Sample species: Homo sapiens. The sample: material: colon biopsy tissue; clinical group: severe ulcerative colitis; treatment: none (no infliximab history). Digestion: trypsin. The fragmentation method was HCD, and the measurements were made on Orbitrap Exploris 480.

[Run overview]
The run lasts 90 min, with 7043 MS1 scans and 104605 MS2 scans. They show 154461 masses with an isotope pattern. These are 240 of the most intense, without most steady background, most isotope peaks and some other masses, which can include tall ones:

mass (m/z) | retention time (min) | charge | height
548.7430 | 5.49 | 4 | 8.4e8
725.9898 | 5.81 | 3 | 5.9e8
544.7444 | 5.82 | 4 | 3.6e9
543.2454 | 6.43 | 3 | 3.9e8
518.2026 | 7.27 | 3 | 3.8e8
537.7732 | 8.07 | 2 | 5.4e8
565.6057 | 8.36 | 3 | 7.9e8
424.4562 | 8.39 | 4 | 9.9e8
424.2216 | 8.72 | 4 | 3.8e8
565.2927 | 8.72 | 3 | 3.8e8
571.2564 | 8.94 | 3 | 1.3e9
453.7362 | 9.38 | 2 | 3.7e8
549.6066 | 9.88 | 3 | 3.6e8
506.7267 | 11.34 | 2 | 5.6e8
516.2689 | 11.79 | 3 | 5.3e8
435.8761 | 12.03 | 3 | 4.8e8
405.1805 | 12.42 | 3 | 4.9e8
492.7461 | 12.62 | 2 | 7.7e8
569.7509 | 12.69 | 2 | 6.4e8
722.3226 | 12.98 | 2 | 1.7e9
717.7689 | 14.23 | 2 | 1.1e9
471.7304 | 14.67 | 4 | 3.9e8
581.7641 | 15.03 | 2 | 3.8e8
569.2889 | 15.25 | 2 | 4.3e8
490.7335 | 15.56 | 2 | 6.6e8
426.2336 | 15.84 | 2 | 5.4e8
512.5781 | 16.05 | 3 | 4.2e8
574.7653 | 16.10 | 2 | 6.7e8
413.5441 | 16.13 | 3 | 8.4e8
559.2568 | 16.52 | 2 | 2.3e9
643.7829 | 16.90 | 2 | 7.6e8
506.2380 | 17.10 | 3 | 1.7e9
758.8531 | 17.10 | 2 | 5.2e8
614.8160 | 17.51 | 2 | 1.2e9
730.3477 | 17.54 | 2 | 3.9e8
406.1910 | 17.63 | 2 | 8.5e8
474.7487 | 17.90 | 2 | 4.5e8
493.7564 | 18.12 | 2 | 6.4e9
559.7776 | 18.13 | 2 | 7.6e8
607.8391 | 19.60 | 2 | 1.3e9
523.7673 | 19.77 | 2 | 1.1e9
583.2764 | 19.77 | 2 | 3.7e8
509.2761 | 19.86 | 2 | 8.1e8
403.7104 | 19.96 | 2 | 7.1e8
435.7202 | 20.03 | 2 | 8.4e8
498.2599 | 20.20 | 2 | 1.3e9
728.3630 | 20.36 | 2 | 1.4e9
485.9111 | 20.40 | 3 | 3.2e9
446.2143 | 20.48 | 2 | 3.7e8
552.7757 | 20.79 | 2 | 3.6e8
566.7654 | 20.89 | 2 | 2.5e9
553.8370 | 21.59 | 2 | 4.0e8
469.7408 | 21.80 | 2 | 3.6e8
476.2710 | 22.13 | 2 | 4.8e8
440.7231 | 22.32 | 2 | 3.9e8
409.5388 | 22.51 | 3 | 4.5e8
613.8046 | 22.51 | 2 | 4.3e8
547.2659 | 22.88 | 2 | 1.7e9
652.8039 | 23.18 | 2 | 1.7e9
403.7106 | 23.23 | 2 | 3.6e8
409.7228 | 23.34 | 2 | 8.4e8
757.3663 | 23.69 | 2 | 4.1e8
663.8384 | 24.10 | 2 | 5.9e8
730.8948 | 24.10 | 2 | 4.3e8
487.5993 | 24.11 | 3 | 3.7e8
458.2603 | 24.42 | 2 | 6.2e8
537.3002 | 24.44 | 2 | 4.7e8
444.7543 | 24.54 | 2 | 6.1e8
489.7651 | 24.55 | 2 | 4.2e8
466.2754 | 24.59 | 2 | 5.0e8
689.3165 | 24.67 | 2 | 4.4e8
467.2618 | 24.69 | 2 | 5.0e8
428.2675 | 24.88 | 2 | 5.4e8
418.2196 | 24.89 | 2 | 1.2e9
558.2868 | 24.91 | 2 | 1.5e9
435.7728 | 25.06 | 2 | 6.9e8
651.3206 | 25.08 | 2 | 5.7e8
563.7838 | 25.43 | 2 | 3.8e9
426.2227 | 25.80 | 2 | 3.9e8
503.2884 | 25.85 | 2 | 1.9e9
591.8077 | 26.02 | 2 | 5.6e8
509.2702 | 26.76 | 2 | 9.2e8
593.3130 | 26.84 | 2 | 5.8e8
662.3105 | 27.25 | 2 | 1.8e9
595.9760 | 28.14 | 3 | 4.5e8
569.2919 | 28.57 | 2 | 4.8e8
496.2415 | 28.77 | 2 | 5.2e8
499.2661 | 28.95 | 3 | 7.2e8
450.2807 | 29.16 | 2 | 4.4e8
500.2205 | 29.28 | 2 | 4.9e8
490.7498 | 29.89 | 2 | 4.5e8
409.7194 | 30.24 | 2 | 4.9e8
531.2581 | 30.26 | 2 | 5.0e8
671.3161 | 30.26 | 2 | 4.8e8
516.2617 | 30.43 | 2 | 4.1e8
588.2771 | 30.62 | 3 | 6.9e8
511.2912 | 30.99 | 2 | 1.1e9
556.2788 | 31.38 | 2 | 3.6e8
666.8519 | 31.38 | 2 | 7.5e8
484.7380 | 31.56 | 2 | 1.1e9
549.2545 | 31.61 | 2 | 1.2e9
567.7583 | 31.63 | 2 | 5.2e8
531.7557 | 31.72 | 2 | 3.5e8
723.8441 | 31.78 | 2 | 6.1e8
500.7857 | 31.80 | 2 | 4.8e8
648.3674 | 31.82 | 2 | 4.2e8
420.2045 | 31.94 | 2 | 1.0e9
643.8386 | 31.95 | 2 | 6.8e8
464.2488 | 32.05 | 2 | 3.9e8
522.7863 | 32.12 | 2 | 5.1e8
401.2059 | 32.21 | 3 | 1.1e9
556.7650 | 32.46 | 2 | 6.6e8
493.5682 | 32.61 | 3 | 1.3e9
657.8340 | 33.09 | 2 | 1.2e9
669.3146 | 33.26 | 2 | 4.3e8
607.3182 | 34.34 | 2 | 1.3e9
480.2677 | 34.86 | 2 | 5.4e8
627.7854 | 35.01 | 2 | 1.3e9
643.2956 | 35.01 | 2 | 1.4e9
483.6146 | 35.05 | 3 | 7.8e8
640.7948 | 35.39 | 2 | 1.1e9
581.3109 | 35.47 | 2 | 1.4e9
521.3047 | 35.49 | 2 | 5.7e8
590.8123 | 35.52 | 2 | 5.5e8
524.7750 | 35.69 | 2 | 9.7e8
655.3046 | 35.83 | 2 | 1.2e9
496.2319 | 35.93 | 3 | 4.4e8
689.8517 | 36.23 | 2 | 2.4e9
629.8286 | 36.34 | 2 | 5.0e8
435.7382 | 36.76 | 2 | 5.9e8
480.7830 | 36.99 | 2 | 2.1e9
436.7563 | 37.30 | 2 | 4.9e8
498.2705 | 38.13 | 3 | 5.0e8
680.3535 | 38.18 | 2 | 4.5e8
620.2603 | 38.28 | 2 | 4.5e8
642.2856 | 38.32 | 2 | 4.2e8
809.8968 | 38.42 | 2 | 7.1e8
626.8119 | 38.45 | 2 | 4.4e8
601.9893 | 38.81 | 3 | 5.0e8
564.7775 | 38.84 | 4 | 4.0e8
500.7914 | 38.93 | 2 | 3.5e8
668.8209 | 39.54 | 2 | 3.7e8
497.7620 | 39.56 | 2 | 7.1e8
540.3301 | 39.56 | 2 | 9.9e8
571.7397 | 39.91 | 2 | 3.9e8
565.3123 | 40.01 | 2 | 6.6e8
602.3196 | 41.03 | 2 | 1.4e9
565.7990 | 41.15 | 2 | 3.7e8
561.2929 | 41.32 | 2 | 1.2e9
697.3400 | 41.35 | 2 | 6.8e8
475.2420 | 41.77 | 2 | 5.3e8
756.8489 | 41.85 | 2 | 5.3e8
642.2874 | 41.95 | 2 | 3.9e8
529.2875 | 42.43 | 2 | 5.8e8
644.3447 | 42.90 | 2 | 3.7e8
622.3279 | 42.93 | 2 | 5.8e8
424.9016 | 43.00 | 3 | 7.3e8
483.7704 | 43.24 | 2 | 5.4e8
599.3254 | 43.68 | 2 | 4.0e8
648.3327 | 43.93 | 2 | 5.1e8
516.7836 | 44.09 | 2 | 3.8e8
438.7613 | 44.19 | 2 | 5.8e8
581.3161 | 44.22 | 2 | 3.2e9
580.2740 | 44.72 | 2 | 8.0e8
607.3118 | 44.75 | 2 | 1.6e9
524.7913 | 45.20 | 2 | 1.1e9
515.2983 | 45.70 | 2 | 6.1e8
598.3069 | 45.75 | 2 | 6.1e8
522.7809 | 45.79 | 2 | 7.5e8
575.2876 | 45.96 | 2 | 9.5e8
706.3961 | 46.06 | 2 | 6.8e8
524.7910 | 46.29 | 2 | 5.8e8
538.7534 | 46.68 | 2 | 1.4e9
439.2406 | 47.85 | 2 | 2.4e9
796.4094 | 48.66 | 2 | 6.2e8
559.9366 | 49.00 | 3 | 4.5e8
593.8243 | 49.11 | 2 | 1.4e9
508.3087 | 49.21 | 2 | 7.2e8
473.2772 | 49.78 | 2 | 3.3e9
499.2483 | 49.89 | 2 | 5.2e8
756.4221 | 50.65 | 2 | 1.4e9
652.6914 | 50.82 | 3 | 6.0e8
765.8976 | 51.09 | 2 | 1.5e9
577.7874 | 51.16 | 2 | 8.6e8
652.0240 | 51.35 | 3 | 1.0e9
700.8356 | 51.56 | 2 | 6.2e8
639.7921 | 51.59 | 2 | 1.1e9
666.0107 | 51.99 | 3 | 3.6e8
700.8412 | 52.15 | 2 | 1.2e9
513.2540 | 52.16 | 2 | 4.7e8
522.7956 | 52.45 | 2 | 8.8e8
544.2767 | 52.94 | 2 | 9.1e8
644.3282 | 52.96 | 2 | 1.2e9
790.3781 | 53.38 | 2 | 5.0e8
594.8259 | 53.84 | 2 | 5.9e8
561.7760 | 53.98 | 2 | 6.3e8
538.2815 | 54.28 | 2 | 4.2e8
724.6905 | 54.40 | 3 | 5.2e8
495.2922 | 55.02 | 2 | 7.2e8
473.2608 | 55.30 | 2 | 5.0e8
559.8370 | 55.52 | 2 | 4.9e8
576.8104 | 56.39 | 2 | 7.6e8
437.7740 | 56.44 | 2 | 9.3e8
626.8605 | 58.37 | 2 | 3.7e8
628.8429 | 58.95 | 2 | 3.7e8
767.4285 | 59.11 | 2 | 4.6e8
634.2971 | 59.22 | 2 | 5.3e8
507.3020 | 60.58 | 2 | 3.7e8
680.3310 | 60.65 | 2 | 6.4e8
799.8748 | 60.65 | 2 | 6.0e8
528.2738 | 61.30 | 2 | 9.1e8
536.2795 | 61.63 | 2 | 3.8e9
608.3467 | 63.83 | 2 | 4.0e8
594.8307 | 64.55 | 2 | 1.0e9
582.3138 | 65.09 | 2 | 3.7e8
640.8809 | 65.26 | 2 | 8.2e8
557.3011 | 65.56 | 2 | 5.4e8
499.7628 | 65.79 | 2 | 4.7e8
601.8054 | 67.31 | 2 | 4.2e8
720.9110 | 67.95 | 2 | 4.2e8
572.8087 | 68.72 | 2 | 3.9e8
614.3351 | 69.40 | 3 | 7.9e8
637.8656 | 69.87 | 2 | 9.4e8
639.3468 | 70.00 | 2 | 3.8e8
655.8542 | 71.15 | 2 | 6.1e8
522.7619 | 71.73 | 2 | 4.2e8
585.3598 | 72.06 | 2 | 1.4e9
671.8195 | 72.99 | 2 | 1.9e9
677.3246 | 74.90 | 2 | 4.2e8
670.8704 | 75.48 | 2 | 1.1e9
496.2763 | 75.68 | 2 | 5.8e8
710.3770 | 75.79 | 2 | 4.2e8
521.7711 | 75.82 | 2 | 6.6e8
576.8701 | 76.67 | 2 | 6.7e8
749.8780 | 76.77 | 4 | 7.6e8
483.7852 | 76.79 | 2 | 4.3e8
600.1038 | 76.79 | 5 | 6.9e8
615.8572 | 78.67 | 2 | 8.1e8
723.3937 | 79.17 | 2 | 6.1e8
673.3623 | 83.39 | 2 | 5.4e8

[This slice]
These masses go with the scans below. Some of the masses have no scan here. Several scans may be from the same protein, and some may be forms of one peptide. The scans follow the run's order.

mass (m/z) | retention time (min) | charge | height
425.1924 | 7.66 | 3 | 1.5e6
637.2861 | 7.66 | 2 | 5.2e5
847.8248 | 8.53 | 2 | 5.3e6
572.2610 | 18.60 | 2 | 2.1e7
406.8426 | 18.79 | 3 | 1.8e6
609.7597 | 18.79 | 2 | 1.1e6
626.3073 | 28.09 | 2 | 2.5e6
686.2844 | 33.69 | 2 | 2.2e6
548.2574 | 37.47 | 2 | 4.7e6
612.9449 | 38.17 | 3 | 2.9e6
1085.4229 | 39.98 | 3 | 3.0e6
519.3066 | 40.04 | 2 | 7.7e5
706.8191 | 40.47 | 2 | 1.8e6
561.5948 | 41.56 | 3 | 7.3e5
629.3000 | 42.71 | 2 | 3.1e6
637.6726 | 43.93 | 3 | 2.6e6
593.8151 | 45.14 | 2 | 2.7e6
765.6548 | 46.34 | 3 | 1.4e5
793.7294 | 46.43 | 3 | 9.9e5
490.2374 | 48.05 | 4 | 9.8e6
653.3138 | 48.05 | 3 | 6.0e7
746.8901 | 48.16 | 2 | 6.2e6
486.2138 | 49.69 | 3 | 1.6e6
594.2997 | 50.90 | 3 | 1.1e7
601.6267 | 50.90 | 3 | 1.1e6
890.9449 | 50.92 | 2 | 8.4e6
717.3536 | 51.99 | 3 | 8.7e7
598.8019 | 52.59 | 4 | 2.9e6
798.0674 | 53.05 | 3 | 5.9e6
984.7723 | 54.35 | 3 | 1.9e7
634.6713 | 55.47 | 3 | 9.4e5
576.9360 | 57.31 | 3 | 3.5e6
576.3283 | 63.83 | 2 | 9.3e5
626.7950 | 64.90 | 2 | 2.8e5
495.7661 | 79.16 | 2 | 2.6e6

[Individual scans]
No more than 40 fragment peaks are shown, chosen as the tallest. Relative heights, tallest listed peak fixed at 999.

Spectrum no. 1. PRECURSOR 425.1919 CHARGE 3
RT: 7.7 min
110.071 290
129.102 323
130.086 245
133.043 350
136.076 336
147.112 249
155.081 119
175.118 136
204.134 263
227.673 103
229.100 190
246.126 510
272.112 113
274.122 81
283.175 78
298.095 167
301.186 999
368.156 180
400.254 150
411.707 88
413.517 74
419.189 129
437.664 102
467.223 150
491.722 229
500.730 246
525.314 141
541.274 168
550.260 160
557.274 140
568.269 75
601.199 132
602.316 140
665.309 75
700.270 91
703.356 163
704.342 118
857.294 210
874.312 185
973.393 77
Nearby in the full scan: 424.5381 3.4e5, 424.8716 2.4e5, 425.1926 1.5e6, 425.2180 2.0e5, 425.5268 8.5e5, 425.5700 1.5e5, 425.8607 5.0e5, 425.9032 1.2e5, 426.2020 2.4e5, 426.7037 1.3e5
Possible identities: {"C(+57.02)LC(+57.02)HTSDVPGK": 0.99}
From: Integrin beta-2 (ITGB2, P05107)
Annotated peaks: 147.112 y1 | 204.134 y2 | 301.186 y3 | 400.254 y4 | 602.316 y6 | 703.356 y7 | 500.730 y9^2+ | 557.274 y10^2+ | 274.122 b2 | 874.312 b7 | 437.664 b7^2+ | 973.393 b8 | 129.102 y1-H2O | 130.086 y1-NH3 | 283.175 y3-H2O | 411.707 y8-H2O^2+ | 491.722 y9-H2O^2+ | 133.043 a1 | 246.126 a2 | 419.189 precursor-H2O^3+ | 155.081 int(PG) | 298.095 int(C(+57.02)H) | 110.071 immonium H

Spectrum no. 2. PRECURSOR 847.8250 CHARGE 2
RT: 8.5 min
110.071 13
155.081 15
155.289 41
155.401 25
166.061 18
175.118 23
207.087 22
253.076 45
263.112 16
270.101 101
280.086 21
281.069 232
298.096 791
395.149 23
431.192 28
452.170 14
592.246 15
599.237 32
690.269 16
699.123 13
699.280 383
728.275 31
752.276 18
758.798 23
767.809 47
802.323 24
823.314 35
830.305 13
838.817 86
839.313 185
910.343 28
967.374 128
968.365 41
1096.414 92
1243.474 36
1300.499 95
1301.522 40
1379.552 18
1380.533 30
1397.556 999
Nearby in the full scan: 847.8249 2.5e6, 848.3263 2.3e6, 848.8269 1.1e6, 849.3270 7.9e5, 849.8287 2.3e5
Possible identities: {"C(+57.02)HPGFEGSAC(+57.02)QC(+57.02)ER": 0.99}
From: Integrin beta-2 (ITGB2, P05107)
Annotated peaks: 175.118 y1 | 592.246 y4 | 752.276 y5 | 823.314 y6 | 910.343 y7 | 967.374 y8 | 1096.414 y9 | 1243.474 y10 | 1300.499 y11 | 1397.556 y12 | 699.280 y12^2+ | 767.809 y13^2+ | 298.096 b2 | 395.149 b3 | 452.170 b4 | 599.237 b5 | 728.275 b6 | 1379.552 y12-H2O | 1380.533 y12-NH3 | 690.269 y12-H2O^2+ | 758.798 y13-H2O^2+ | 280.086 b2-H2O | 270.101 a2 | 838.817 precursor-H2O^2+ | 839.313 precursor-NH3^2+ | 155.081 int(PG) | 431.192 int(PGFE) | 110.071 immonium H

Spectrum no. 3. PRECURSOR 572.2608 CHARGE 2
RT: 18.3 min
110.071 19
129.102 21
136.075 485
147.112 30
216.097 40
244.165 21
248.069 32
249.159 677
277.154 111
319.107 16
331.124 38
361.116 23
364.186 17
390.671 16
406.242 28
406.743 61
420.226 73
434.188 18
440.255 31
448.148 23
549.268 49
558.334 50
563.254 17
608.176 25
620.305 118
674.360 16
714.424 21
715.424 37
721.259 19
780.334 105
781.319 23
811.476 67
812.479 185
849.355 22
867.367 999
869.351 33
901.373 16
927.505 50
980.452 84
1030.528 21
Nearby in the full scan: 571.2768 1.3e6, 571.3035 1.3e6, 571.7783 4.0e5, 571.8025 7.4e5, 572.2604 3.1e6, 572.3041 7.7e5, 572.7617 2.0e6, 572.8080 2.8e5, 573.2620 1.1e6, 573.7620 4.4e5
Possible identities: {"YISC(+57.02)AEC(+57.02)LK": 0.99}
From: Integrin beta-2 (ITGB2, P05107)
Annotated peaks: 147.112 y1 | 420.226 y3 | 549.268 y4 | 620.305 y5 | 780.334 y6 | 390.671 y6^2+ | 867.367 y7 | 434.188 y7^2+ | 980.452 y8 | 277.154 b2 | 364.186 b3 | 129.102 y1-H2O | 849.355 y7-H2O | 249.159 a2 | 563.254 precursor-H2O^2+ | 248.069 int(SC(+57.02)) | 319.107 int(SC(+57.02)A) | 361.116 int(C(+57.02)AE) | 448.148 int(SC(+57.02)AE) | 136.075 immonium Y
Probably mixed in: TNDPGVLQAAR, 2+, precursor 571.30. Ions: 216.097 b2 | 331.124 b3 | 558.334 y5 | 714.424 y7 | 811.476 y8

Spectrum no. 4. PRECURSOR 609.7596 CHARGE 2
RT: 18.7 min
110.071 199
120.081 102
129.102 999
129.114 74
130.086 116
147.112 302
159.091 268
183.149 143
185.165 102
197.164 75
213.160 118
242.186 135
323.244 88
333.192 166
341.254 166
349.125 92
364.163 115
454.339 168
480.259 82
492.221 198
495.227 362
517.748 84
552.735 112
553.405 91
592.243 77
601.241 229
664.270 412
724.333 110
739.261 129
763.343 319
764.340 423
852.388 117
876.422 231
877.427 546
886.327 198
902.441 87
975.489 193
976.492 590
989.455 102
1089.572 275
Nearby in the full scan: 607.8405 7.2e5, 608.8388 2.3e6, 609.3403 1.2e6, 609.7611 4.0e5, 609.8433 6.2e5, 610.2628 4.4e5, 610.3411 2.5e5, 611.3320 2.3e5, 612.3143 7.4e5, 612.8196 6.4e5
Possible identities: {"NDHQEDFWK": 0.99}
From: Aminopeptidase B (RNPEP, Q9H4A4)
Annotated peaks: 147.112 y1 | 333.192 y2 | 480.259 y3 | 724.333 y5 | 852.388 y6 | 989.455 y7 | 495.227 y7^2+ | 552.735 y8^2+ | 739.261 b6 | 886.327 b7 | 129.102 y1-H2O | 130.086 y1-NH3 | 349.125 b3-H2O | 601.241 precursor-NH3^2+ | 110.071 immonium H | 120.081 immonium F | 159.091 immonium W
Probably mixed in: KLVIVGDGAC(+57.02)GK, 2+, precursor 608.84. Ions: 242.186 b2 | 341.254 b3 | 364.163 y3 | 454.339 b4 | 492.221 y5 | 553.405 b5 | 664.270 y7 | 763.343 y8 | 876.422 y9 | 975.489 y10

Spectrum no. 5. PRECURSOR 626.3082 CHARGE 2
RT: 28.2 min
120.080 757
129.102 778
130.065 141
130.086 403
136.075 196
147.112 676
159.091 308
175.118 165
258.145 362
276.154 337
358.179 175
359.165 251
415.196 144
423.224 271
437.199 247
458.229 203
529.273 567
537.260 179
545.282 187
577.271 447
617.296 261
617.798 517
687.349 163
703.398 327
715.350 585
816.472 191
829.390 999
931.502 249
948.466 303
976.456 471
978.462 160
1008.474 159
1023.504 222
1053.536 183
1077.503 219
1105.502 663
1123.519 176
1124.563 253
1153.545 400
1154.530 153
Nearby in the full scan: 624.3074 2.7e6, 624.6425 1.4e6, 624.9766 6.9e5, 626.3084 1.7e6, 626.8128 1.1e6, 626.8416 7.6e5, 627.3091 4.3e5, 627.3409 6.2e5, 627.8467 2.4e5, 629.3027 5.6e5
Possible identities: {"RSDVAWNFEK": 0.99}
From: Glutathione peroxidase 2 (GPX2, P18283)
Annotated peaks: 147.112 y1 | 276.154 y2 | 423.224 y3 | 537.260 y4 | 1008.474 y8 | 359.165 b3 | 458.229 b4 | 529.273 b5 | 715.350 b6 | 358.179 b6^2+ | 829.390 b7 | 415.196 b7^2+ | 976.456 b8 | 1105.502 b9 | 129.102 y1-H2O | 130.086 y1-NH3 | 258.145 y2-H2O | 1077.503 y9-H2O | 687.349 a6 | 948.466 a8 | 617.296 precursor-H2O^2+ | 617.798 precursor-NH3^2+ | 120.080 immonium F | 159.091 immonium W

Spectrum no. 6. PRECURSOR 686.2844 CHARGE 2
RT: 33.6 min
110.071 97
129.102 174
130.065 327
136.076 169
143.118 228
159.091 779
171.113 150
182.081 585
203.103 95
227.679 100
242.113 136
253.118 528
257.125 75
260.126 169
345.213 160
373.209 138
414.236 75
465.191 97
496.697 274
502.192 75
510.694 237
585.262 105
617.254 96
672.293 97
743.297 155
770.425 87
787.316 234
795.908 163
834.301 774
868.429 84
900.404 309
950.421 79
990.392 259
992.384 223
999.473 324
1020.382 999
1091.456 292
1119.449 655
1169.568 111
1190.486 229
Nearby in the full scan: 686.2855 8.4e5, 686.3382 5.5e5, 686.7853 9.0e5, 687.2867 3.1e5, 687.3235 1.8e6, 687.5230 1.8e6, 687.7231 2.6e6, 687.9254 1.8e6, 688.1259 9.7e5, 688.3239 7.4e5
Possible identities: {"ERDSEGC(+57.02)WVAY": 0.99}
From: Integrin beta-2 (ITGB2, P05107)
Annotated peaks: 182.081 y1 | 253.118 y2 | 617.254 b5 | 834.301 b7 | 1020.382 b8 | 510.694 b8^2+ | 1119.449 b9 | 1190.486 b10 | 992.384 a8 | 1091.456 a9 | 143.118 int(VA-CO) | 171.113 int(VA) | 136.076 immonium Y | 159.091 immonium W

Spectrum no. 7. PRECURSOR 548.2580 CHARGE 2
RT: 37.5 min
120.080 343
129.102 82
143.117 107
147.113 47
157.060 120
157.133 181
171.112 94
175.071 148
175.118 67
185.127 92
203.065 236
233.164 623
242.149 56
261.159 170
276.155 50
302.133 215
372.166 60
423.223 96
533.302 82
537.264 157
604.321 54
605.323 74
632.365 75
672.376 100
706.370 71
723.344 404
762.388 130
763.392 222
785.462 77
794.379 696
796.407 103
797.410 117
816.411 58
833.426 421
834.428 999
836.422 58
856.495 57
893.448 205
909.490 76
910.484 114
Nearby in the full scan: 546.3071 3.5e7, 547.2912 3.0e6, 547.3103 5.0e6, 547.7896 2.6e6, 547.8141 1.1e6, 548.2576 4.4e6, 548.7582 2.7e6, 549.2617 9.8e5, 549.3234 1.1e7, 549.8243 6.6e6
Compared with scan 5, this peptide measures about 156.10 Da lighter. Shared peaks include that scan's y1, y2, y3 and y4. Moved by the same mass: that scan's b3 to 203.065 (b2 here), b4 to 302.133 (b3 here).
Possible identities: {"SDVAWNFEK": 0.99}
From: Glutathione peroxidase 2 (GPX2, P18283)
Annotated peaks: 147.113 y1 | 276.155 y2 | 423.223 y3 | 537.264 y4 | 723.344 y5 | 794.379 y6 | 893.448 y7 | 203.065 b2 | 302.133 b3 | 129.102 y1-H2O | 175.071 a2 | 372.166 int(AWN) | 120.080 immonium F

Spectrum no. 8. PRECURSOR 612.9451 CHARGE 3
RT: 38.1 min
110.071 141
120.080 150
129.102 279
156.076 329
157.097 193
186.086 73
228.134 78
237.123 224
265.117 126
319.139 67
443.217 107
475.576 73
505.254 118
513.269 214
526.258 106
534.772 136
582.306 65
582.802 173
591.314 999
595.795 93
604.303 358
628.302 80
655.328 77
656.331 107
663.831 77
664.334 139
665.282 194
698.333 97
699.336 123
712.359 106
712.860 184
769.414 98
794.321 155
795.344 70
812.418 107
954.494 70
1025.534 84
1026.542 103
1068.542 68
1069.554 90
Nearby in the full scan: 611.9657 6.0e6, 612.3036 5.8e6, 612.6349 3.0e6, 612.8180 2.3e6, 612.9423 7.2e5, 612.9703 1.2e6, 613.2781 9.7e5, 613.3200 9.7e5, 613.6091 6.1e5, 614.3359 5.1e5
Possible identities: {"SLC(+57.02)HGK(+43.01)GFLEC(+57.02)GIC(+57.02)R": 0.30, "(+43.01)-SLC(+57.02)HGKGFLEC(+57.02)GIC(+57.02)R": 0.10}
These differ only in where the modification sits.
From: Integrin beta-2 (ITGB2, P05107), if the peptide is right
Annotated peaks (first sequence): 505.254 y4 | 665.282 y5 | 794.321 y6 | 110.071 immonium H | 120.080 immonium F

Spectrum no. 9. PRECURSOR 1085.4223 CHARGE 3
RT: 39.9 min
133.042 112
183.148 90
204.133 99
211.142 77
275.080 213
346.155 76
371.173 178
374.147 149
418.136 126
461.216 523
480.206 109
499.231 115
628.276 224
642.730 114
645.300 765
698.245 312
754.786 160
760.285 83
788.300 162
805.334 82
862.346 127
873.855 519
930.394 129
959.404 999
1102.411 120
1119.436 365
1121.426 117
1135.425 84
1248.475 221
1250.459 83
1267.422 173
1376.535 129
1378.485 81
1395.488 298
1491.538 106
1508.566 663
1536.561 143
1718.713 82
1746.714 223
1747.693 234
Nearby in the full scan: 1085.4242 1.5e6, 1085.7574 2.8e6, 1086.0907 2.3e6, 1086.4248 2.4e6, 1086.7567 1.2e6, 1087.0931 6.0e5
Possible identities: {"C(+57.02)NVC(+57.02)EC(+57.02)HSGYQLPLC(+57.02)QEC(+57.02)PGC(+57.02)PSPC(+57.02)GK": 0.99}
From: Integrin beta-2 (ITGB2, P05107)
Annotated peaks: 204.133 y2 | 461.216 y4 | 645.300 y6 | 805.334 y7 | 862.346 y8 | 959.404 y9 | 480.206 y9^2+ | 1119.436 y10 | 1248.475 y11 | 1376.535 y12 | 1536.561 y13 | 1746.714 y15 | 873.855 y15^2+ | 930.394 y16^2+ | 275.080 b2 | 374.147 b3 | 1267.422 b10 | 1395.488 b11 | 698.245 b11^2+ | 1508.566 b12 | 754.786 b12^2+ | 1718.713 b14 | 628.276 y6-NH3 | 788.300 y7-NH3 | 1102.411 y10-NH3 | 1491.538 b12-NH3 | 133.042 a1 | 346.155 a3 | 183.148 int(LP-CO) | 211.142 int(LP) | 371.173 int(PLC(+57.02)) | 418.136 int(C(+57.02)QE) | 499.231 int(PLC(+57.02)Q)

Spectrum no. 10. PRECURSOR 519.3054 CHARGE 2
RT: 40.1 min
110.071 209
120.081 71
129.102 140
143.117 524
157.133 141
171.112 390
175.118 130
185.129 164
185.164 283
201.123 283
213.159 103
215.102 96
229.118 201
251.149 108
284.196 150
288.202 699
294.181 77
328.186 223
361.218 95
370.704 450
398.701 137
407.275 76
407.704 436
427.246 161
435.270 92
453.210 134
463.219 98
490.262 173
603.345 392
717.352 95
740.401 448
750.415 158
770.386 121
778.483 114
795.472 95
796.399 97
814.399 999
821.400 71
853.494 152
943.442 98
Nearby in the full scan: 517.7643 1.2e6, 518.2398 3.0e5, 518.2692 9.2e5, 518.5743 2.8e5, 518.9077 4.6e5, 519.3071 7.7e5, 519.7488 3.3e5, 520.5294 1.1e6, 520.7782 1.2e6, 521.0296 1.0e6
Possible identities: {"ALIHLSDLR": 0.99}
From: Integrin beta-2 (ITGB2, P05107)
Annotated peaks: 175.118 y1 | 288.202 y2 | 490.262 y4 | 603.345 y5 | 740.401 y6 | 370.704 y6^2+ | 853.494 y7 | 427.246 y7^2+ | 185.129 b2 | 435.270 b4 | 750.415 b7 | 157.133 a2 | 407.275 a4 | 453.210 int(HLSD) | 110.071 immonium H

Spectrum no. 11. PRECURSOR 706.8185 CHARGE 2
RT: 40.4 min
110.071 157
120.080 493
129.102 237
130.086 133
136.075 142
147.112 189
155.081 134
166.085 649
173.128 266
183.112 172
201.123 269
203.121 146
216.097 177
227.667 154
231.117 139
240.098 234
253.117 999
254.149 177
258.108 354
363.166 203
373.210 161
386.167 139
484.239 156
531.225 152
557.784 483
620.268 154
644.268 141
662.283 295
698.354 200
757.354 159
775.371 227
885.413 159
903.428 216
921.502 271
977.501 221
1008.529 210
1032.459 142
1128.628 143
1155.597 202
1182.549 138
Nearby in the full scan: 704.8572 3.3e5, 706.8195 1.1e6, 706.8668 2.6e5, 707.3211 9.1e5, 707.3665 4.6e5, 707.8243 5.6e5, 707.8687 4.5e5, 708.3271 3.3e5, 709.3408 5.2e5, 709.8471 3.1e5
Possible identities: {"VTATEC(+57.02)IQEQSF": 0.99}
From: Integrin beta-2 (ITGB2, P05107)
Annotated peaks: 166.085 y1 | 253.117 y2 | 201.123 b2 | 373.210 b4 | 662.283 b6 | 775.371 b7 | 903.428 b8 | 1032.459 b9 | 363.166 y3-H2O | 620.268 y5-H2O | 183.112 b2-H2O | 254.149 b3-H2O | 484.239 b5-H2O | 644.268 b6-H2O | 757.354 b7-H2O | 885.413 b8-H2O | 173.128 a2 | 216.097 int(QS) | 240.098 int(QE-H2O) | 258.108 int(QE) | 386.167 int(QEQ) | 531.225 int(EC(+57.02)IQ) | 120.080 immonium F

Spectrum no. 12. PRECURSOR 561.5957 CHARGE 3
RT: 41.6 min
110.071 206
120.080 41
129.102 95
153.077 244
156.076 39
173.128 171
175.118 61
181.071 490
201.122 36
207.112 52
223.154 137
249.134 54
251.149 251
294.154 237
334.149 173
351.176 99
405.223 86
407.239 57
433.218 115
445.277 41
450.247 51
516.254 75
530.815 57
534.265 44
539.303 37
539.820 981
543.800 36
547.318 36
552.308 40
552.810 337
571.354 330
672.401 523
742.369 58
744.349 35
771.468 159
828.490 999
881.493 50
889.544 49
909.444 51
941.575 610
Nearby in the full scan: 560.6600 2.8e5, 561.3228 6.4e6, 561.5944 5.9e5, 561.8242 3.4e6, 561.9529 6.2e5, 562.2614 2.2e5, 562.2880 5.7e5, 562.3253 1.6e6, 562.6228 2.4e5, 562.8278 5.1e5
Possible identities: unassigned

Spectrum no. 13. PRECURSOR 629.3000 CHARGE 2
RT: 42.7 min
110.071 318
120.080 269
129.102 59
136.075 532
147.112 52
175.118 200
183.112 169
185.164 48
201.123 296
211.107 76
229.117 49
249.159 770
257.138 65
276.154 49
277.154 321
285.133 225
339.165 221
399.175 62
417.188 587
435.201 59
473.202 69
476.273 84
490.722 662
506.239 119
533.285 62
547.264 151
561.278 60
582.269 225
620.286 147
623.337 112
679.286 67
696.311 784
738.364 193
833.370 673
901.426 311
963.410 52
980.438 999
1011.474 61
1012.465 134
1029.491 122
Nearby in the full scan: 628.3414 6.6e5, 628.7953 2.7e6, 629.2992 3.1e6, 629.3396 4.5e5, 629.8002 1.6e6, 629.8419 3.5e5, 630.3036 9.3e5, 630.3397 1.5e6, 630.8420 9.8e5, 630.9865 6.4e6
Possible identities: {"EVQYDFSLEK": 0.99}
From: Ubiquitin-associated protein 1 (UBAP1, Q9NZ09)
Annotated peaks: 147.112 y1 | 276.154 y2 | 476.273 y4 | 623.337 y5 | 738.364 y6 | 901.426 y7 | 1029.491 y8 | 229.117 b2 | 129.102 y1-H2O | 1011.474 y8-H2O | 1012.465 y8-NH3 | 506.239 y8-H2O^2+ | 211.107 b2-H2O | 339.165 b3-H2O | 201.123 a2 | 120.080 immonium F | 136.075 immonium Y
Probably mixed in: YIFHNFMER, 2+, precursor 628.80. Ions: 175.118 y1 | 277.154 b2 | 435.201 y3 | 561.278 b4 | 582.269 y4 | 696.311 y5 | 833.370 y6 | 980.438 y7

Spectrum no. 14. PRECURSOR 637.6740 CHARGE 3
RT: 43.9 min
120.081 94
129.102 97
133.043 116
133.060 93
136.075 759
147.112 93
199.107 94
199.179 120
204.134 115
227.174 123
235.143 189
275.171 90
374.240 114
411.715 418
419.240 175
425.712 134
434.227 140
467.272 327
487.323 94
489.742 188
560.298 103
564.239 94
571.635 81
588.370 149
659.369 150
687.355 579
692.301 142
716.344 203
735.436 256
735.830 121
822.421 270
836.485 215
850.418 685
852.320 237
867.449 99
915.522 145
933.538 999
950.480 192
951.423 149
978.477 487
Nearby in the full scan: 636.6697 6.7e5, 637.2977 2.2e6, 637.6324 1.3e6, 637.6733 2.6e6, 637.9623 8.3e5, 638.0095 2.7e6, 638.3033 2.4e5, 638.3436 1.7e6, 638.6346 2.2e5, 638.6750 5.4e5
Possible identities: {"YVRPGGGYQPTFTLVQK": 0.99}
From: Glutathione peroxidase 2 (GPX2, P18283)
Annotated peaks: 147.112 y1 | 275.171 y2 | 374.240 y3 | 487.323 y4 | 588.370 y5 | 735.436 y6 | 836.485 y7 | 933.538 y8 | 467.272 y8^2+ | 419.240 b3 | 687.355 b7 | 850.418 b8 | 425.712 b8^2+ | 978.477 b9 | 489.742 b9^2+ | 129.102 y1-H2O | 915.522 y8-H2O | 235.143 a2 | 822.421 a8 | 950.480 a9 | 199.107 int(PT) | 120.081 immonium F | 136.075 immonium Y

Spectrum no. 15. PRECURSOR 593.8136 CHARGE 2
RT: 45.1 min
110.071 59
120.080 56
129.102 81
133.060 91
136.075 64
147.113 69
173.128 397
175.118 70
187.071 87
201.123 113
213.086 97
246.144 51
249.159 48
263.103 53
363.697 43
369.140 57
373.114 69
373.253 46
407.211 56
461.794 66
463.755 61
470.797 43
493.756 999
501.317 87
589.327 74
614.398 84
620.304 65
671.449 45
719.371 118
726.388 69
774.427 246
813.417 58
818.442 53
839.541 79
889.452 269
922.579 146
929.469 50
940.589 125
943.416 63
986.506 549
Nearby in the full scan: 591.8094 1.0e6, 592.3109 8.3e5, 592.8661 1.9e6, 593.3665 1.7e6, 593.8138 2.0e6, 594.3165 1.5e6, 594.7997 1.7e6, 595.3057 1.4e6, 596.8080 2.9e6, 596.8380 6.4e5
Possible identities: {"SLPDC(+57.02)LQVVR": 0.99}
From: Ubiquitin-associated protein 1 (UBAP1, Q9NZ09)
Annotated peaks: 175.118 y1 | 373.253 y3 | 501.317 y4 | 614.398 y5 | 774.427 y6 | 889.452 y7 | 986.506 y8 | 493.756 y8^2+ | 201.123 b2 | 173.128 a2 | 213.086 int(PD) | 373.114 int(PDC(+57.02))

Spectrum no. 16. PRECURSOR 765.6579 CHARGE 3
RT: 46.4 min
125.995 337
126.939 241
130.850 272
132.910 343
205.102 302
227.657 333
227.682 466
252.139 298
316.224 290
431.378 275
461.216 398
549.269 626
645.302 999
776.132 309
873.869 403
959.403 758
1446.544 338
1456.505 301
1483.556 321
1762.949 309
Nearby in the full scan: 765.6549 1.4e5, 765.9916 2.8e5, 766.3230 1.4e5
Relative to scan 9, the neutral mass is about 959.29 Da lighter. Shared peaks include that scan's y4, y6, y9 and y15^2+. Moved by the same mass: that scan's b12 to 549.269 (b5 here).
Possible identities: {"SGYQLPLC(+57.02)QEC(+57.02)PGC(+57.02)PSPC(+57.02)GK": 0.60}
From: Integrin beta-2 (ITGB2, P05107), if the peptide is right
Annotated peaks: 461.216 y4 | 645.302 y6 | 959.403 y9 | 873.869 y15^2+ | 549.269 b5

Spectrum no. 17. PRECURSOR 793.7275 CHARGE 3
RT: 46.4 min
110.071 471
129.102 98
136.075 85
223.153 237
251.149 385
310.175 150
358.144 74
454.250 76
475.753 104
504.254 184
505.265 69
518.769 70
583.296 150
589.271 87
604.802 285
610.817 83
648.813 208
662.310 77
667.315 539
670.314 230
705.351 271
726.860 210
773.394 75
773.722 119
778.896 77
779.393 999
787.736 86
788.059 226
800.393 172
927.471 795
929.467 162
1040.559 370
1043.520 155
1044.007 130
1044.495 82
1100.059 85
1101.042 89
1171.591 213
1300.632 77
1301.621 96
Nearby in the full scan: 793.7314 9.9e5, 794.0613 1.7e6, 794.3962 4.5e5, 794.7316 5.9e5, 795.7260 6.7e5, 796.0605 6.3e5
Possible identities: {"HLK(+43.01)TKPSDEEMLFIYGHYK": 0.60, "HLKTK(+43.01)PSDEEMLFIYGHYK": 0.25}
These differ only in where the modification sits.
From: Acyl-CoA-binding protein (DBI, P07108)
Annotated peaks (first sequence): 310.175 y2 | 504.254 y4 | 667.315 y5 | 927.471 y7 | 1040.559 y8 | 1171.591 y9 | 1300.632 y10 | 251.149 b2 | 475.753 b8^2+ | 604.802 b10^2+ | 670.314 b11^2+ | 726.860 b12^2+ | 800.393 b13^2+ | 129.102 y1-H2O | 929.467 b15-H2O^2+ | 223.153 a2 | 787.736 precursor-H2O^3+ | 788.059 precursor-NH3^3+ | 110.071 immonium H | 136.075 immonium Y

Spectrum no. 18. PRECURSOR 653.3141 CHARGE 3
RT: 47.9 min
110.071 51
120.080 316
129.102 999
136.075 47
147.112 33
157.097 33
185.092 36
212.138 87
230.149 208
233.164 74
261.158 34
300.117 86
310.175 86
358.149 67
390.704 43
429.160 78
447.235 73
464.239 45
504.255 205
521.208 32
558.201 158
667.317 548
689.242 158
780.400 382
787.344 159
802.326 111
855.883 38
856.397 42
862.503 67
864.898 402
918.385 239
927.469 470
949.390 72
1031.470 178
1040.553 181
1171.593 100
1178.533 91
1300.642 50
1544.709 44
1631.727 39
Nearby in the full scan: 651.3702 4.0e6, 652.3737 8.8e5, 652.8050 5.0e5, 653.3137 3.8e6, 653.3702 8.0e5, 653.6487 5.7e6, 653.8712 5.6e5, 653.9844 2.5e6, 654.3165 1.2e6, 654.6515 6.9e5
Possible identities: {"TKPSDEEMLFIYGHYK": 0.99}
From: Acyl-CoA-binding protein (DBI, P07108)
Annotated peaks: 147.112 y1 | 310.175 y2 | 447.235 y3 | 504.255 y4 | 667.317 y5 | 780.400 y6 | 390.704 y6^2+ | 927.469 y7 | 464.239 y7^2+ | 1040.553 y8 | 1171.593 y9 | 1300.642 y10 | 1544.709 y12 | 1631.727 y13 | 864.898 y14^2+ | 230.149 b2 | 787.344 b7 | 918.385 b8 | 1031.470 b9 | 1178.533 b10 | 129.102 y1-H2O | 212.138 b2-H2O | 157.097 int(PS-CO) | 185.092 int(PS) | 233.164 int(LF-CO) | 261.158 int(LF) | 300.117 int(PSD) | 358.149 int(YGH) | 429.160 int(PSDE) | 558.201 int(PSDEE) | 689.242 int(PSDEEM) | 110.071 immonium H | 120.080 immonium F | 136.075 immonium Y

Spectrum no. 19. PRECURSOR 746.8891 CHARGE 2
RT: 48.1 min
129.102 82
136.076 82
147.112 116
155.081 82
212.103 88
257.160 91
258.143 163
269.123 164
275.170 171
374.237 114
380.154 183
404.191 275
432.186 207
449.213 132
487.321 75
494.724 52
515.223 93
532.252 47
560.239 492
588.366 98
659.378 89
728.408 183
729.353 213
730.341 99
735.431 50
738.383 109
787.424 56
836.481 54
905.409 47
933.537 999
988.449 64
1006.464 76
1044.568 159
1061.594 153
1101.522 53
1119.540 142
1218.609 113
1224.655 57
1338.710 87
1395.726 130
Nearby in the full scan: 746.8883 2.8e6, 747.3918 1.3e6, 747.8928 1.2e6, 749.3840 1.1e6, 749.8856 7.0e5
Against scan 14, this peptide measures about 418.24 Da lighter. Shared peaks include scan 14's y1, y2, y3, y4, y5, y6, y7 and y8. Moved by the same mass: scan 14's b7 to 269.123 (b4 here), b8 to 432.186 (b5 here), b9 to 560.239 (b6 here).
Possible identities: {"PGGGYQPTFTLVQK": 0.99}
From: Glutathione peroxidase 2 (GPX2, P18283)
Annotated peaks: 147.112 y1 | 275.170 y2 | 374.237 y3 | 487.321 y4 | 588.366 y5 | 735.431 y6 | 836.481 y7 | 933.537 y8 | 1061.594 y9 | 1224.655 y10 | 1338.710 y12 | 1395.726 y13 | 155.081 b2 | 212.103 b3 | 269.123 b4 | 432.186 b5 | 560.239 b6 | 905.409 b9 | 1006.464 b10 | 1119.540 b11 | 1218.609 b12 | 129.102 y1-H2O | 257.160 y2-H2O | 258.143 y2-NH3 | 1044.568 y9-NH3 | 988.449 b10-H2O | 1101.522 b11-H2O | 404.191 a5 | 532.252 a6 | 738.383 precursor-NH3^2+ | 659.378 int(PTFTLV) | 136.076 immonium Y

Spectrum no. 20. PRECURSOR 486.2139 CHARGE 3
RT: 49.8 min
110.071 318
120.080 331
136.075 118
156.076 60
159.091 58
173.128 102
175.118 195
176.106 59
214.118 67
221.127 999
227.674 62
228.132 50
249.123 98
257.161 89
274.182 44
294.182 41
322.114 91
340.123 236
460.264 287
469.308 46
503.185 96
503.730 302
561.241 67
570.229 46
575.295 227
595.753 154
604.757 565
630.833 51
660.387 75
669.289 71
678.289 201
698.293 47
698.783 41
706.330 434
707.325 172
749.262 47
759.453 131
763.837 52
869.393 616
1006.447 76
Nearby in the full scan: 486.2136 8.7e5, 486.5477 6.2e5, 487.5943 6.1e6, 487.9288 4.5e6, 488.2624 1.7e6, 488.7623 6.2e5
Possible identities: {"TFSDHYMDWVR": 0.99}
From: Immunoglobulin heavy variable 3-72 (IGHV3-72, A0A0B4J1Y9)
Annotated peaks: 175.118 y1 | 274.182 y2 | 460.264 y3 | 575.295 y4 | 706.330 y5 | 869.393 y6 | 1006.447 y7 | 503.730 y7^2+ | 561.241 y8^2+ | 604.757 y9^2+ | 678.289 y10^2+ | 249.123 b2 | 257.161 y2-NH3 | 595.753 y9-H2O^2+ | 669.289 y10-H2O^2+ | 570.229 b5-H2O | 221.127 a2 | 322.114 int(SDH-H2O) | 340.123 int(SDH) | 503.185 int(SDHY) | 110.071 immonium H | 120.080 immonium F | 136.075 immonium Y | 159.091 immonium W

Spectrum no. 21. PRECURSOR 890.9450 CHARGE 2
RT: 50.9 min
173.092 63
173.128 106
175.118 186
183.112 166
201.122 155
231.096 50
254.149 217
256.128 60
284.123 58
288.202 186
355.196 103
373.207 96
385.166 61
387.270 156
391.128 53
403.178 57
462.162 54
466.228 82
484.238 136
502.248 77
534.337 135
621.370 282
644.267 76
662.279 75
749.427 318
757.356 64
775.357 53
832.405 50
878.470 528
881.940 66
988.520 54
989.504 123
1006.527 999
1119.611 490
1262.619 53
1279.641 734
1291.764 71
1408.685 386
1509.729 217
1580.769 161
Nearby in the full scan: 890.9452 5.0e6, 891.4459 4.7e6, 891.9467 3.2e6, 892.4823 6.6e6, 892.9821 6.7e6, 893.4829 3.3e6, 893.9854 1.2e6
Relative to scan 11, the neutral mass is about 368.25 Da heavier. Shared peaks include scan 11's b2, b4, b6 and b7. Moved by the same mass: that scan's y1 to 534.337 (y4 here), y2 to 621.370 (y5 here).
Possible identities: {"VTATEC(+57.02)IQEQSFVIR": 0.99}
From: Integrin beta-2 (ITGB2, P05107)
Annotated peaks: 175.118 y1 | 288.202 y2 | 387.270 y3 | 534.337 y4 | 621.370 y5 | 749.427 y6 | 878.470 y7 | 1006.527 y8 | 1119.611 y9 | 1279.641 y10 | 1408.685 y11 | 1509.729 y12 | 1580.769 y13 | 201.122 b2 | 373.207 b4 | 502.248 b5 | 662.279 b6 | 775.357 b7 | 988.520 y8-H2O | 989.504 y8-NH3 | 1262.619 y10-NH3 | 832.405 y14-H2O^2+ | 183.112 b2-H2O | 254.149 b3-H2O | 355.196 b4-H2O | 484.238 b5-H2O | 644.267 b6-H2O | 757.356 b7-H2O | 173.128 a2 | 881.940 precursor-H2O^2+ | 173.092 int(TA) | 231.096 int(TE) | 391.128 int(TEC(+57.02)) | 403.178 int(TATE) | 462.162 int(ATEC(+57.02))

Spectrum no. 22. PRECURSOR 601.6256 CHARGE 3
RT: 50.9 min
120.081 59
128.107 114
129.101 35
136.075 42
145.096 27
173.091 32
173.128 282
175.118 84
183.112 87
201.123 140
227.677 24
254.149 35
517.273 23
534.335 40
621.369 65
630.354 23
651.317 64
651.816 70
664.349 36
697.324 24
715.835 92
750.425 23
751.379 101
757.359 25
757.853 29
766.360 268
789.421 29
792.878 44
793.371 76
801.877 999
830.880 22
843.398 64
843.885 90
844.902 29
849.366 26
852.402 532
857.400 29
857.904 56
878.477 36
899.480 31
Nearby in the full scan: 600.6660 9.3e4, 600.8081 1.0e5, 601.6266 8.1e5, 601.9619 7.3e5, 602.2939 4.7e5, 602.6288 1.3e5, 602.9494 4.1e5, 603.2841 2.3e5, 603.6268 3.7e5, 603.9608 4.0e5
Against scan 21, this peptide measures about 21.98 Da heavier. Shared peaks include scan 21's b2, y1, y4 and y5.
Possible identities: {"VTATEC(+57.02)IQEQSFVIR + a sodium ion in place of a proton (+21.982 Da) (site open)": 0.90}
From: Integrin beta-2 (ITGB2, P05107)
Annotated peaks: 175.118 y1 | 534.335 y4 | 621.369 y5 | 651.317 y10^2+ | 715.835 y11^2+ | 766.360 y12^2+ | 801.877 y13^2+ | 852.402 y14^2+ | 201.123 b2 | 757.853 y12-NH3^2+ | 792.878 y13-H2O^2+ | 793.371 y13-NH3^2+ | 843.398 y14-H2O^2+ | 843.885 y14-NH3^2+ | 183.112 b2-H2O | 254.149 b3-H2O | 173.128 a2 | 145.096 int(TA-CO) | 173.091 int(TA) | 120.081 immonium F | 651.816 y10^2+ M+1

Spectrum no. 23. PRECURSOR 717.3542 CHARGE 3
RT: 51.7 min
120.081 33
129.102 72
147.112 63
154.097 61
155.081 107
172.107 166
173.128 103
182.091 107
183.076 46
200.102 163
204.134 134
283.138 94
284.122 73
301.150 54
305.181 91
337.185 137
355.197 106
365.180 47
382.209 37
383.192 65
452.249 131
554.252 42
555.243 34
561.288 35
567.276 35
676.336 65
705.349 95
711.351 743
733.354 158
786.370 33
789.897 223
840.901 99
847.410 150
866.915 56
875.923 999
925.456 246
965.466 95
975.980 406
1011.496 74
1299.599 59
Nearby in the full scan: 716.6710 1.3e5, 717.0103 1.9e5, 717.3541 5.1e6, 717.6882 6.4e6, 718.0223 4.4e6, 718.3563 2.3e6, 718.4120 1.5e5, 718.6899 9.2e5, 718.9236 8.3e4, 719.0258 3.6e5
Possible identities: {"QATVGDINTERPGMLDFTGK": 0.99}
From: Acyl-CoA-binding protein (DBI, P07108)
Annotated peaks: 147.112 y1 | 204.134 y2 | 305.181 y3 | 452.249 y4 | 567.276 y5 | 965.466 y9 | 561.288 y10^2+ | 676.336 y12^2+ | 733.354 y13^2+ | 789.897 y14^2+ | 847.410 y15^2+ | 875.923 y16^2+ | 925.456 y17^2+ | 975.980 y18^2+ | 1011.496 y19^2+ | 200.102 b2 | 301.150 b3 | 129.102 y1-H2O | 866.915 y16-H2O^2+ | 182.091 b2-H2O | 183.076 b2-NH3 | 283.138 b3-H2O | 284.122 b3-NH3 | 382.209 b4-H2O | 383.192 b4-NH3 | 554.252 b6-H2O | 555.243 b6-NH3 | 840.901 b16-H2O^2+ | 172.107 a2 | 711.351 precursor-H2O^3+ | 155.081 int(PG) | 120.081 immonium F

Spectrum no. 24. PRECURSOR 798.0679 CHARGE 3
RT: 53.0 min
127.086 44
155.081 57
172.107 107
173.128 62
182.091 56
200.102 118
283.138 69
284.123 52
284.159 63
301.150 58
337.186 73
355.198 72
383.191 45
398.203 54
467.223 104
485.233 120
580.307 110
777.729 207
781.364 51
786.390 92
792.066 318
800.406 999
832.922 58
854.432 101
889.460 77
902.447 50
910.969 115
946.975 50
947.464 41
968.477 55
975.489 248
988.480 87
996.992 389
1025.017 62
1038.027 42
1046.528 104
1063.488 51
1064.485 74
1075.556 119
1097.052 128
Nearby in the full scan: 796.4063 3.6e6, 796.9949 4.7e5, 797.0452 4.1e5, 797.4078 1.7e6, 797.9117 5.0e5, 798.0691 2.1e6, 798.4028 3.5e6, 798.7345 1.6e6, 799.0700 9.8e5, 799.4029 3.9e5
Possible identities: {"QATVGDINTERPGMLDFTGK(+43.01)AK": 0.30}
From: Acyl-CoA-binding protein (DBI, P07108), if the peptide is right
Annotated peaks: 854.432 y15^2+ | 910.969 y16^2+ | 968.477 y17^2+ | 996.992 y18^2+ | 1046.528 y19^2+ | 1097.052 y20^2+ | 200.102 b2 | 301.150 b3 | 902.447 y16-NH3^2+ | 988.480 y18-NH3^2+ | 182.091 b2-H2O | 283.138 b3-H2O | 284.123 b3-NH3 | 383.191 b4-NH3 | 172.107 a2 | 792.066 precursor-H2O^3+

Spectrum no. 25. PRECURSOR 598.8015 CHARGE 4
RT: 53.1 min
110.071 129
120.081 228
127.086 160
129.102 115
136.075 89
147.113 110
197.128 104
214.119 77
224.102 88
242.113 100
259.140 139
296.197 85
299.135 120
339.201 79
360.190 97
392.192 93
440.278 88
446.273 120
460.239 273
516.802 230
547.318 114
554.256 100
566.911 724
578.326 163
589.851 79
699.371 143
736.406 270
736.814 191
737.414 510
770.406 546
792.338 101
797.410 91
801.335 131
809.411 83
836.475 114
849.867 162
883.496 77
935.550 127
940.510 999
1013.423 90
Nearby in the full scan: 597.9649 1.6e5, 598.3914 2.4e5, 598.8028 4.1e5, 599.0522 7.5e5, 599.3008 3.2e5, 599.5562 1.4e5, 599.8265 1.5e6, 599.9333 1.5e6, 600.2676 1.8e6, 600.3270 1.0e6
Possible identities: {"QATVGDINTERPGMLDFTGK(+43.01)AK": 0.35}
From: Acyl-CoA-binding protein (DBI, P07108), if the peptide is right
Annotated peaks: 147.113 y1 | 446.273 y4 | 547.318 y5 | 809.411 y7 | 797.410 y14^2+ | 129.102 y1-H2O | 554.256 b6-H2O | 120.081 immonium F

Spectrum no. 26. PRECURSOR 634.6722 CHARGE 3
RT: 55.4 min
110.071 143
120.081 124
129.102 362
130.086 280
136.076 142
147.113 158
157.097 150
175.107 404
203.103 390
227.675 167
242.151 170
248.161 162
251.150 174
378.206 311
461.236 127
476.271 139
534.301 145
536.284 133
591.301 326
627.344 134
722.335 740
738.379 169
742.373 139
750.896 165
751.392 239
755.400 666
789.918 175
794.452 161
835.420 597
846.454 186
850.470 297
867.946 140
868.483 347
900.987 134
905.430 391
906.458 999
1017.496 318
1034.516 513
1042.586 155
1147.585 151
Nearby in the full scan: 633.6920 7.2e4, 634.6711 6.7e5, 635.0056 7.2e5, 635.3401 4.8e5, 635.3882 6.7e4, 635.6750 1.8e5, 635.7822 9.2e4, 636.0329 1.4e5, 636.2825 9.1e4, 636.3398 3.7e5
Possible identities: {"TTAKPQQIQALMDEVTK": 0.99}
From: Methionine--tRNA ligase, cytoplasmic (MARS1, P56192)
Annotated peaks: 147.113 y1 | 248.161 y2 | 476.271 y4 | 591.301 y5 | 722.335 y6 | 835.420 y7 | 906.458 y8 | 1034.516 y9 | 1147.585 y10 | 750.896 y13^2+ | 850.470 y15^2+ | 900.987 y16^2+ | 203.103 b2 | 627.344 b6 | 755.400 b7 | 378.206 b7^2+ | 868.483 b8 | 534.301 b10^2+ | 129.102 y1-H2O | 130.086 y1-NH3 | 1017.496 y9-NH3 | 742.373 y13-NH3^2+ | 738.379 b7-NH3 | 175.107 a2 | 242.151 int(QI) | 751.392 y13^2+ M+1

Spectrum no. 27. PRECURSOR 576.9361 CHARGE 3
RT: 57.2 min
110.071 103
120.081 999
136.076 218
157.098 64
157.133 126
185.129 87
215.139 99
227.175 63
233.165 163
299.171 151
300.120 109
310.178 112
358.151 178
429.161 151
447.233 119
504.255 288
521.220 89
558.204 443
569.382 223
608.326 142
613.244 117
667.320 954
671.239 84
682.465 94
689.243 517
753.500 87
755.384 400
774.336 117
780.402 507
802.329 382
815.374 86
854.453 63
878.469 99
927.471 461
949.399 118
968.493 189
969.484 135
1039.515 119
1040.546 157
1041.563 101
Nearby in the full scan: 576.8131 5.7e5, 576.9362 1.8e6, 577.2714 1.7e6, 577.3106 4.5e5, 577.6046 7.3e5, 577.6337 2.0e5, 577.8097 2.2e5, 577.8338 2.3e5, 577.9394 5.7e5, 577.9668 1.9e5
Relative to scan 18, this peptide measures about 229.13 Da lighter. Recurring here: scan 18's y2, y3, y4, y5, y6, y7 and y8. Shifted by that mass: that scan's b7 to 558.204 (b5 here), b8 to 689.243 (b6 here), b9 to 802.329 (b7 here), b10 to 949.399 (b8 here).
Possible identities: {"PSDEEMLFIYGHYK": 0.99}
From: Acyl-CoA-binding protein (DBI, P07108)
Annotated peaks: 310.178 y2 | 447.233 y3 | 504.255 y4 | 667.320 y5 | 780.402 y6 | 927.471 y7 | 1040.546 y8 | 300.120 b3 | 429.161 b4 | 558.204 b5 | 689.243 b6 | 802.329 b7 | 949.399 b8 | 671.239 b6-H2O | 157.098 a2 | 774.336 a7 | 358.151 int(YGH) | 110.071 immonium H | 120.081 immonium F | 136.076 immonium Y

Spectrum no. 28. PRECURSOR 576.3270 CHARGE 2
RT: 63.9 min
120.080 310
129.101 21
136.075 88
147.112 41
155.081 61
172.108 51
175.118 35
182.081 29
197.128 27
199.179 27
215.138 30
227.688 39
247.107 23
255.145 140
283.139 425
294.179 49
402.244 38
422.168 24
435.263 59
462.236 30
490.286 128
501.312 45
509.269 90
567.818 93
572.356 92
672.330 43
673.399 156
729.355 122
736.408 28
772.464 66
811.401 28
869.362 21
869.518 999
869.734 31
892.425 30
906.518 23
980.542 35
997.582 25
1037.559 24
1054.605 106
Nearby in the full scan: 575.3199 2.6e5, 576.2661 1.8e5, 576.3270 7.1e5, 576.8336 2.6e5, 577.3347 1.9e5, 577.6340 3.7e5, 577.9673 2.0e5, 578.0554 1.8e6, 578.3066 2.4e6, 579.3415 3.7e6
Possible identities: {"PGQPVTAVVQR": 0.99}
From: Tax1-binding protein 3 (TAX1BP3, O14907)
Annotated peaks: 175.118 y1 | 402.244 y3 | 501.312 y4 | 572.356 y5 | 673.399 y6 | 772.464 y7 | 869.518 y8 | 435.263 y8^2+ | 997.582 y9 | 1054.605 y10 | 155.081 b2 | 283.139 b3 | 980.542 y9-NH3 | 490.286 y9-H2O^2+ | 1037.559 y10-NH3 | 462.236 b5-NH3 | 255.145 a3 | 567.818 precursor-NH3^2+ | 197.128 int(PV)

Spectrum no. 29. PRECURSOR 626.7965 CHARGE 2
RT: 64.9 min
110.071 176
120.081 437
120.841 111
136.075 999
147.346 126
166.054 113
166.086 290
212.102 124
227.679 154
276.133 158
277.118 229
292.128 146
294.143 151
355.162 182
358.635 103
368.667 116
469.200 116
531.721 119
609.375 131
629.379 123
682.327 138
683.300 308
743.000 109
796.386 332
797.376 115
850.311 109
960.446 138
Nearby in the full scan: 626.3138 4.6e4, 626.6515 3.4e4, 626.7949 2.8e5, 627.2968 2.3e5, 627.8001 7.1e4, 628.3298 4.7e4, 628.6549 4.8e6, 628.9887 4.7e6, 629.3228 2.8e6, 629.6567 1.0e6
Possible identities: {"NPEQVDLYQF": 0.99}
From: Methionine--tRNA ligase, cytoplasmic (MARS1, P56192)
Annotated peaks: 166.086 y1 | 294.143 y2 | 212.102 b2 | 469.200 b4 | 683.300 b6 | 796.386 b7 | 276.133 y2-H2O | 277.118 y2-NH3 | 292.128 int(YQ) | 355.162 int(PEQ) | 120.081 immonium F | 136.075 immonium Y

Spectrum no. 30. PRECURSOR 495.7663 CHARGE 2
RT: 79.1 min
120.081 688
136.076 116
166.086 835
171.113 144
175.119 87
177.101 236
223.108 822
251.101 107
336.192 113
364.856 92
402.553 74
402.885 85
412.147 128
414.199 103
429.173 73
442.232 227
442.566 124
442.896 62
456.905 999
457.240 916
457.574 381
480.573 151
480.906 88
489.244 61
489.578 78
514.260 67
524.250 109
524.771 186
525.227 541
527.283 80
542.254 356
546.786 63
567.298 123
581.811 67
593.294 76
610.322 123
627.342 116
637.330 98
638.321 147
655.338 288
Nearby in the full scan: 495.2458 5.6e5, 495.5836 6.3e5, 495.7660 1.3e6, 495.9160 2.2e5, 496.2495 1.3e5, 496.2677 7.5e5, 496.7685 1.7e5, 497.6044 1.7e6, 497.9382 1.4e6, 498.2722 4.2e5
Possible identities: {"QGENLILGF": 0.99}
From: Tax1-binding protein 3 (TAX1BP3, O14907)
Annotated peaks: 166.086 y1 | 223.108 y2 | 336.192 y3 | 429.173 b4 | 542.254 b5 | 655.338 b6 | 412.147 b4-NH3 | 524.250 b5-H2O | 525.227 b5-NH3 | 637.330 b6-H2O | 638.321 b6-NH3 | 514.260 a5 | 627.342 a6 | 171.113 int(LG) | 414.199 int(GENL) | 120.081 immonium F

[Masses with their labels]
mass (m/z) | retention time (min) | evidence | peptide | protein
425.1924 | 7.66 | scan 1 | C(+57.02)LC(+57.02)HTSDVPGK | ITGB2
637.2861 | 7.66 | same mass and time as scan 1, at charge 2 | C(+57.02)LC(+57.02)HTSDVPGK | ITGB2
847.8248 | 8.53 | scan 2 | C(+57.02)HPGFEGSAC(+57.02)QC(+57.02)ER | ITGB2
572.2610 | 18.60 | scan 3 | YISC(+57.02)AEC(+57.02)LK | ITGB2
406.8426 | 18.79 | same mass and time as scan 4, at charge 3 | NDHQEDFWK | RNPEP
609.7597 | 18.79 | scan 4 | NDHQEDFWK | RNPEP
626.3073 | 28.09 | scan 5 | RSDVAWNFEK | GPX2
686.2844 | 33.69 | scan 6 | ERDSEGC(+57.02)WVAY | ITGB2
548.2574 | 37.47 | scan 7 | SDVAWNFEK | GPX2
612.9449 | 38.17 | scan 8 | SLC(+57.02)HGK(+43.01)GFLEC(+57.02)GIC(+57.02)R (only a guess) | ITGB2, if the peptide is right
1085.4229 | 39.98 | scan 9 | C(+57.02)NVC(+57.02)EC(+57.02)HSGYQLPLC(+57.02)QEC(+57.02)PGC(+57.02)PSPC(+57.02)GK | ITGB2
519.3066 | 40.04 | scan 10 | ALIHLSDLR | ITGB2
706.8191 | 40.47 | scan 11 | VTATEC(+57.02)IQEQSF | ITGB2
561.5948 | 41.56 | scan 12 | unlabelled | -
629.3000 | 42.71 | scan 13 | EVQYDFSLEK | UBAP1
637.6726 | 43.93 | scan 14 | YVRPGGGYQPTFTLVQK | GPX2
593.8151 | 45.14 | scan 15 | SLPDC(+57.02)LQVVR | UBAP1
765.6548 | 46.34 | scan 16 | SGYQLPLC(+57.02)QEC(+57.02)PGC(+57.02)PSPC(+57.02)GK (uncertain) | ITGB2, if the peptide is right
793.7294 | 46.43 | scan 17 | HLK(+43.01)TKPSDEEMLFIYGHYK (site uncertain) | DBI
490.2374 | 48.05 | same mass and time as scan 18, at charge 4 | TKPSDEEMLFIYGHYK | DBI
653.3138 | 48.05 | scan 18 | TKPSDEEMLFIYGHYK | DBI
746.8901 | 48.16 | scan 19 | PGGGYQPTFTLVQK | GPX2
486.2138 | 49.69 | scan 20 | TFSDHYMDWVR | IGHV3-72
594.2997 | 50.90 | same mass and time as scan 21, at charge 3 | VTATEC(+57.02)IQEQSFVIR | ITGB2
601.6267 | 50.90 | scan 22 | VTATEC(+57.02)IQEQSFVIR and a sodium ion in place of a proton (+21.982 Da), position not fixed by the fragments | ITGB2
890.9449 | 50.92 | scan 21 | VTATEC(+57.02)IQEQSFVIR | ITGB2
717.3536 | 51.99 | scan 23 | QATVGDINTERPGMLDFTGK | DBI
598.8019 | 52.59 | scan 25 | QATVGDINTERPGMLDFTGK(+43.01)AK (only a guess) | DBI, if the peptide is right
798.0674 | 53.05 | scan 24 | QATVGDINTERPGMLDFTGK(+43.01)AK (only a guess) | DBI, if the peptide is right
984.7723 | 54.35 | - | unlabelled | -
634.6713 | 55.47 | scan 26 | TTAKPQQIQALMDEVTK | MARS1
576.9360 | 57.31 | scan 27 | PSDEEMLFIYGHYK | DBI
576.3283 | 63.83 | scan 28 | PGQPVTAVVQR | TAX1BP3
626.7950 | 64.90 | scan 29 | NPEQVDLYQF | MARS1
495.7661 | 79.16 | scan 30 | QGENLILGF | TAX1BP3

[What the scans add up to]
- Scans 1, 2, 3, 6, 9, 10, 11, 21 and 22: 8 peptides of Integrin beta-2 (ITGB2, P05107). These scans cover residues 415-429, 517-527, 564-577, 598-633, 664-674 and 725-733 of its 769 residues. Scans 8 and 16 may belong here too.
- Scans 5, 7, 14 and 19: 4 peptides of Glutathione peroxidase 2 (GPX2, P18283). These scans cover residues 88-104 and 147-156 of its 190 residues.
- Scans 13 and 15: 2 peptides of Ubiquitin-associated protein 1 (UBAP1, Q9NZ09). These scans cover residues 41-60 of its 502 residues.
- Scans 17, 18, 23 and 27: 4 peptides of Acyl-CoA-binding protein (DBI, P07108). These scans cover residues 15-53 of its 87 residues. Scans 24 and 25 may belong here too.
- Scans 26 and 29: 2 peptides of Methionine--tRNA ligase, cytoplasmic (MARS1, P56192). These scans cover residues 542-551 and 835-851 of its 900 residues.
- Scans 28 and 30: 2 peptides of Tax1-binding protein 3 (TAX1BP3, O14907). These scans cover residues 5-15 and 23-31 of its 124 residues.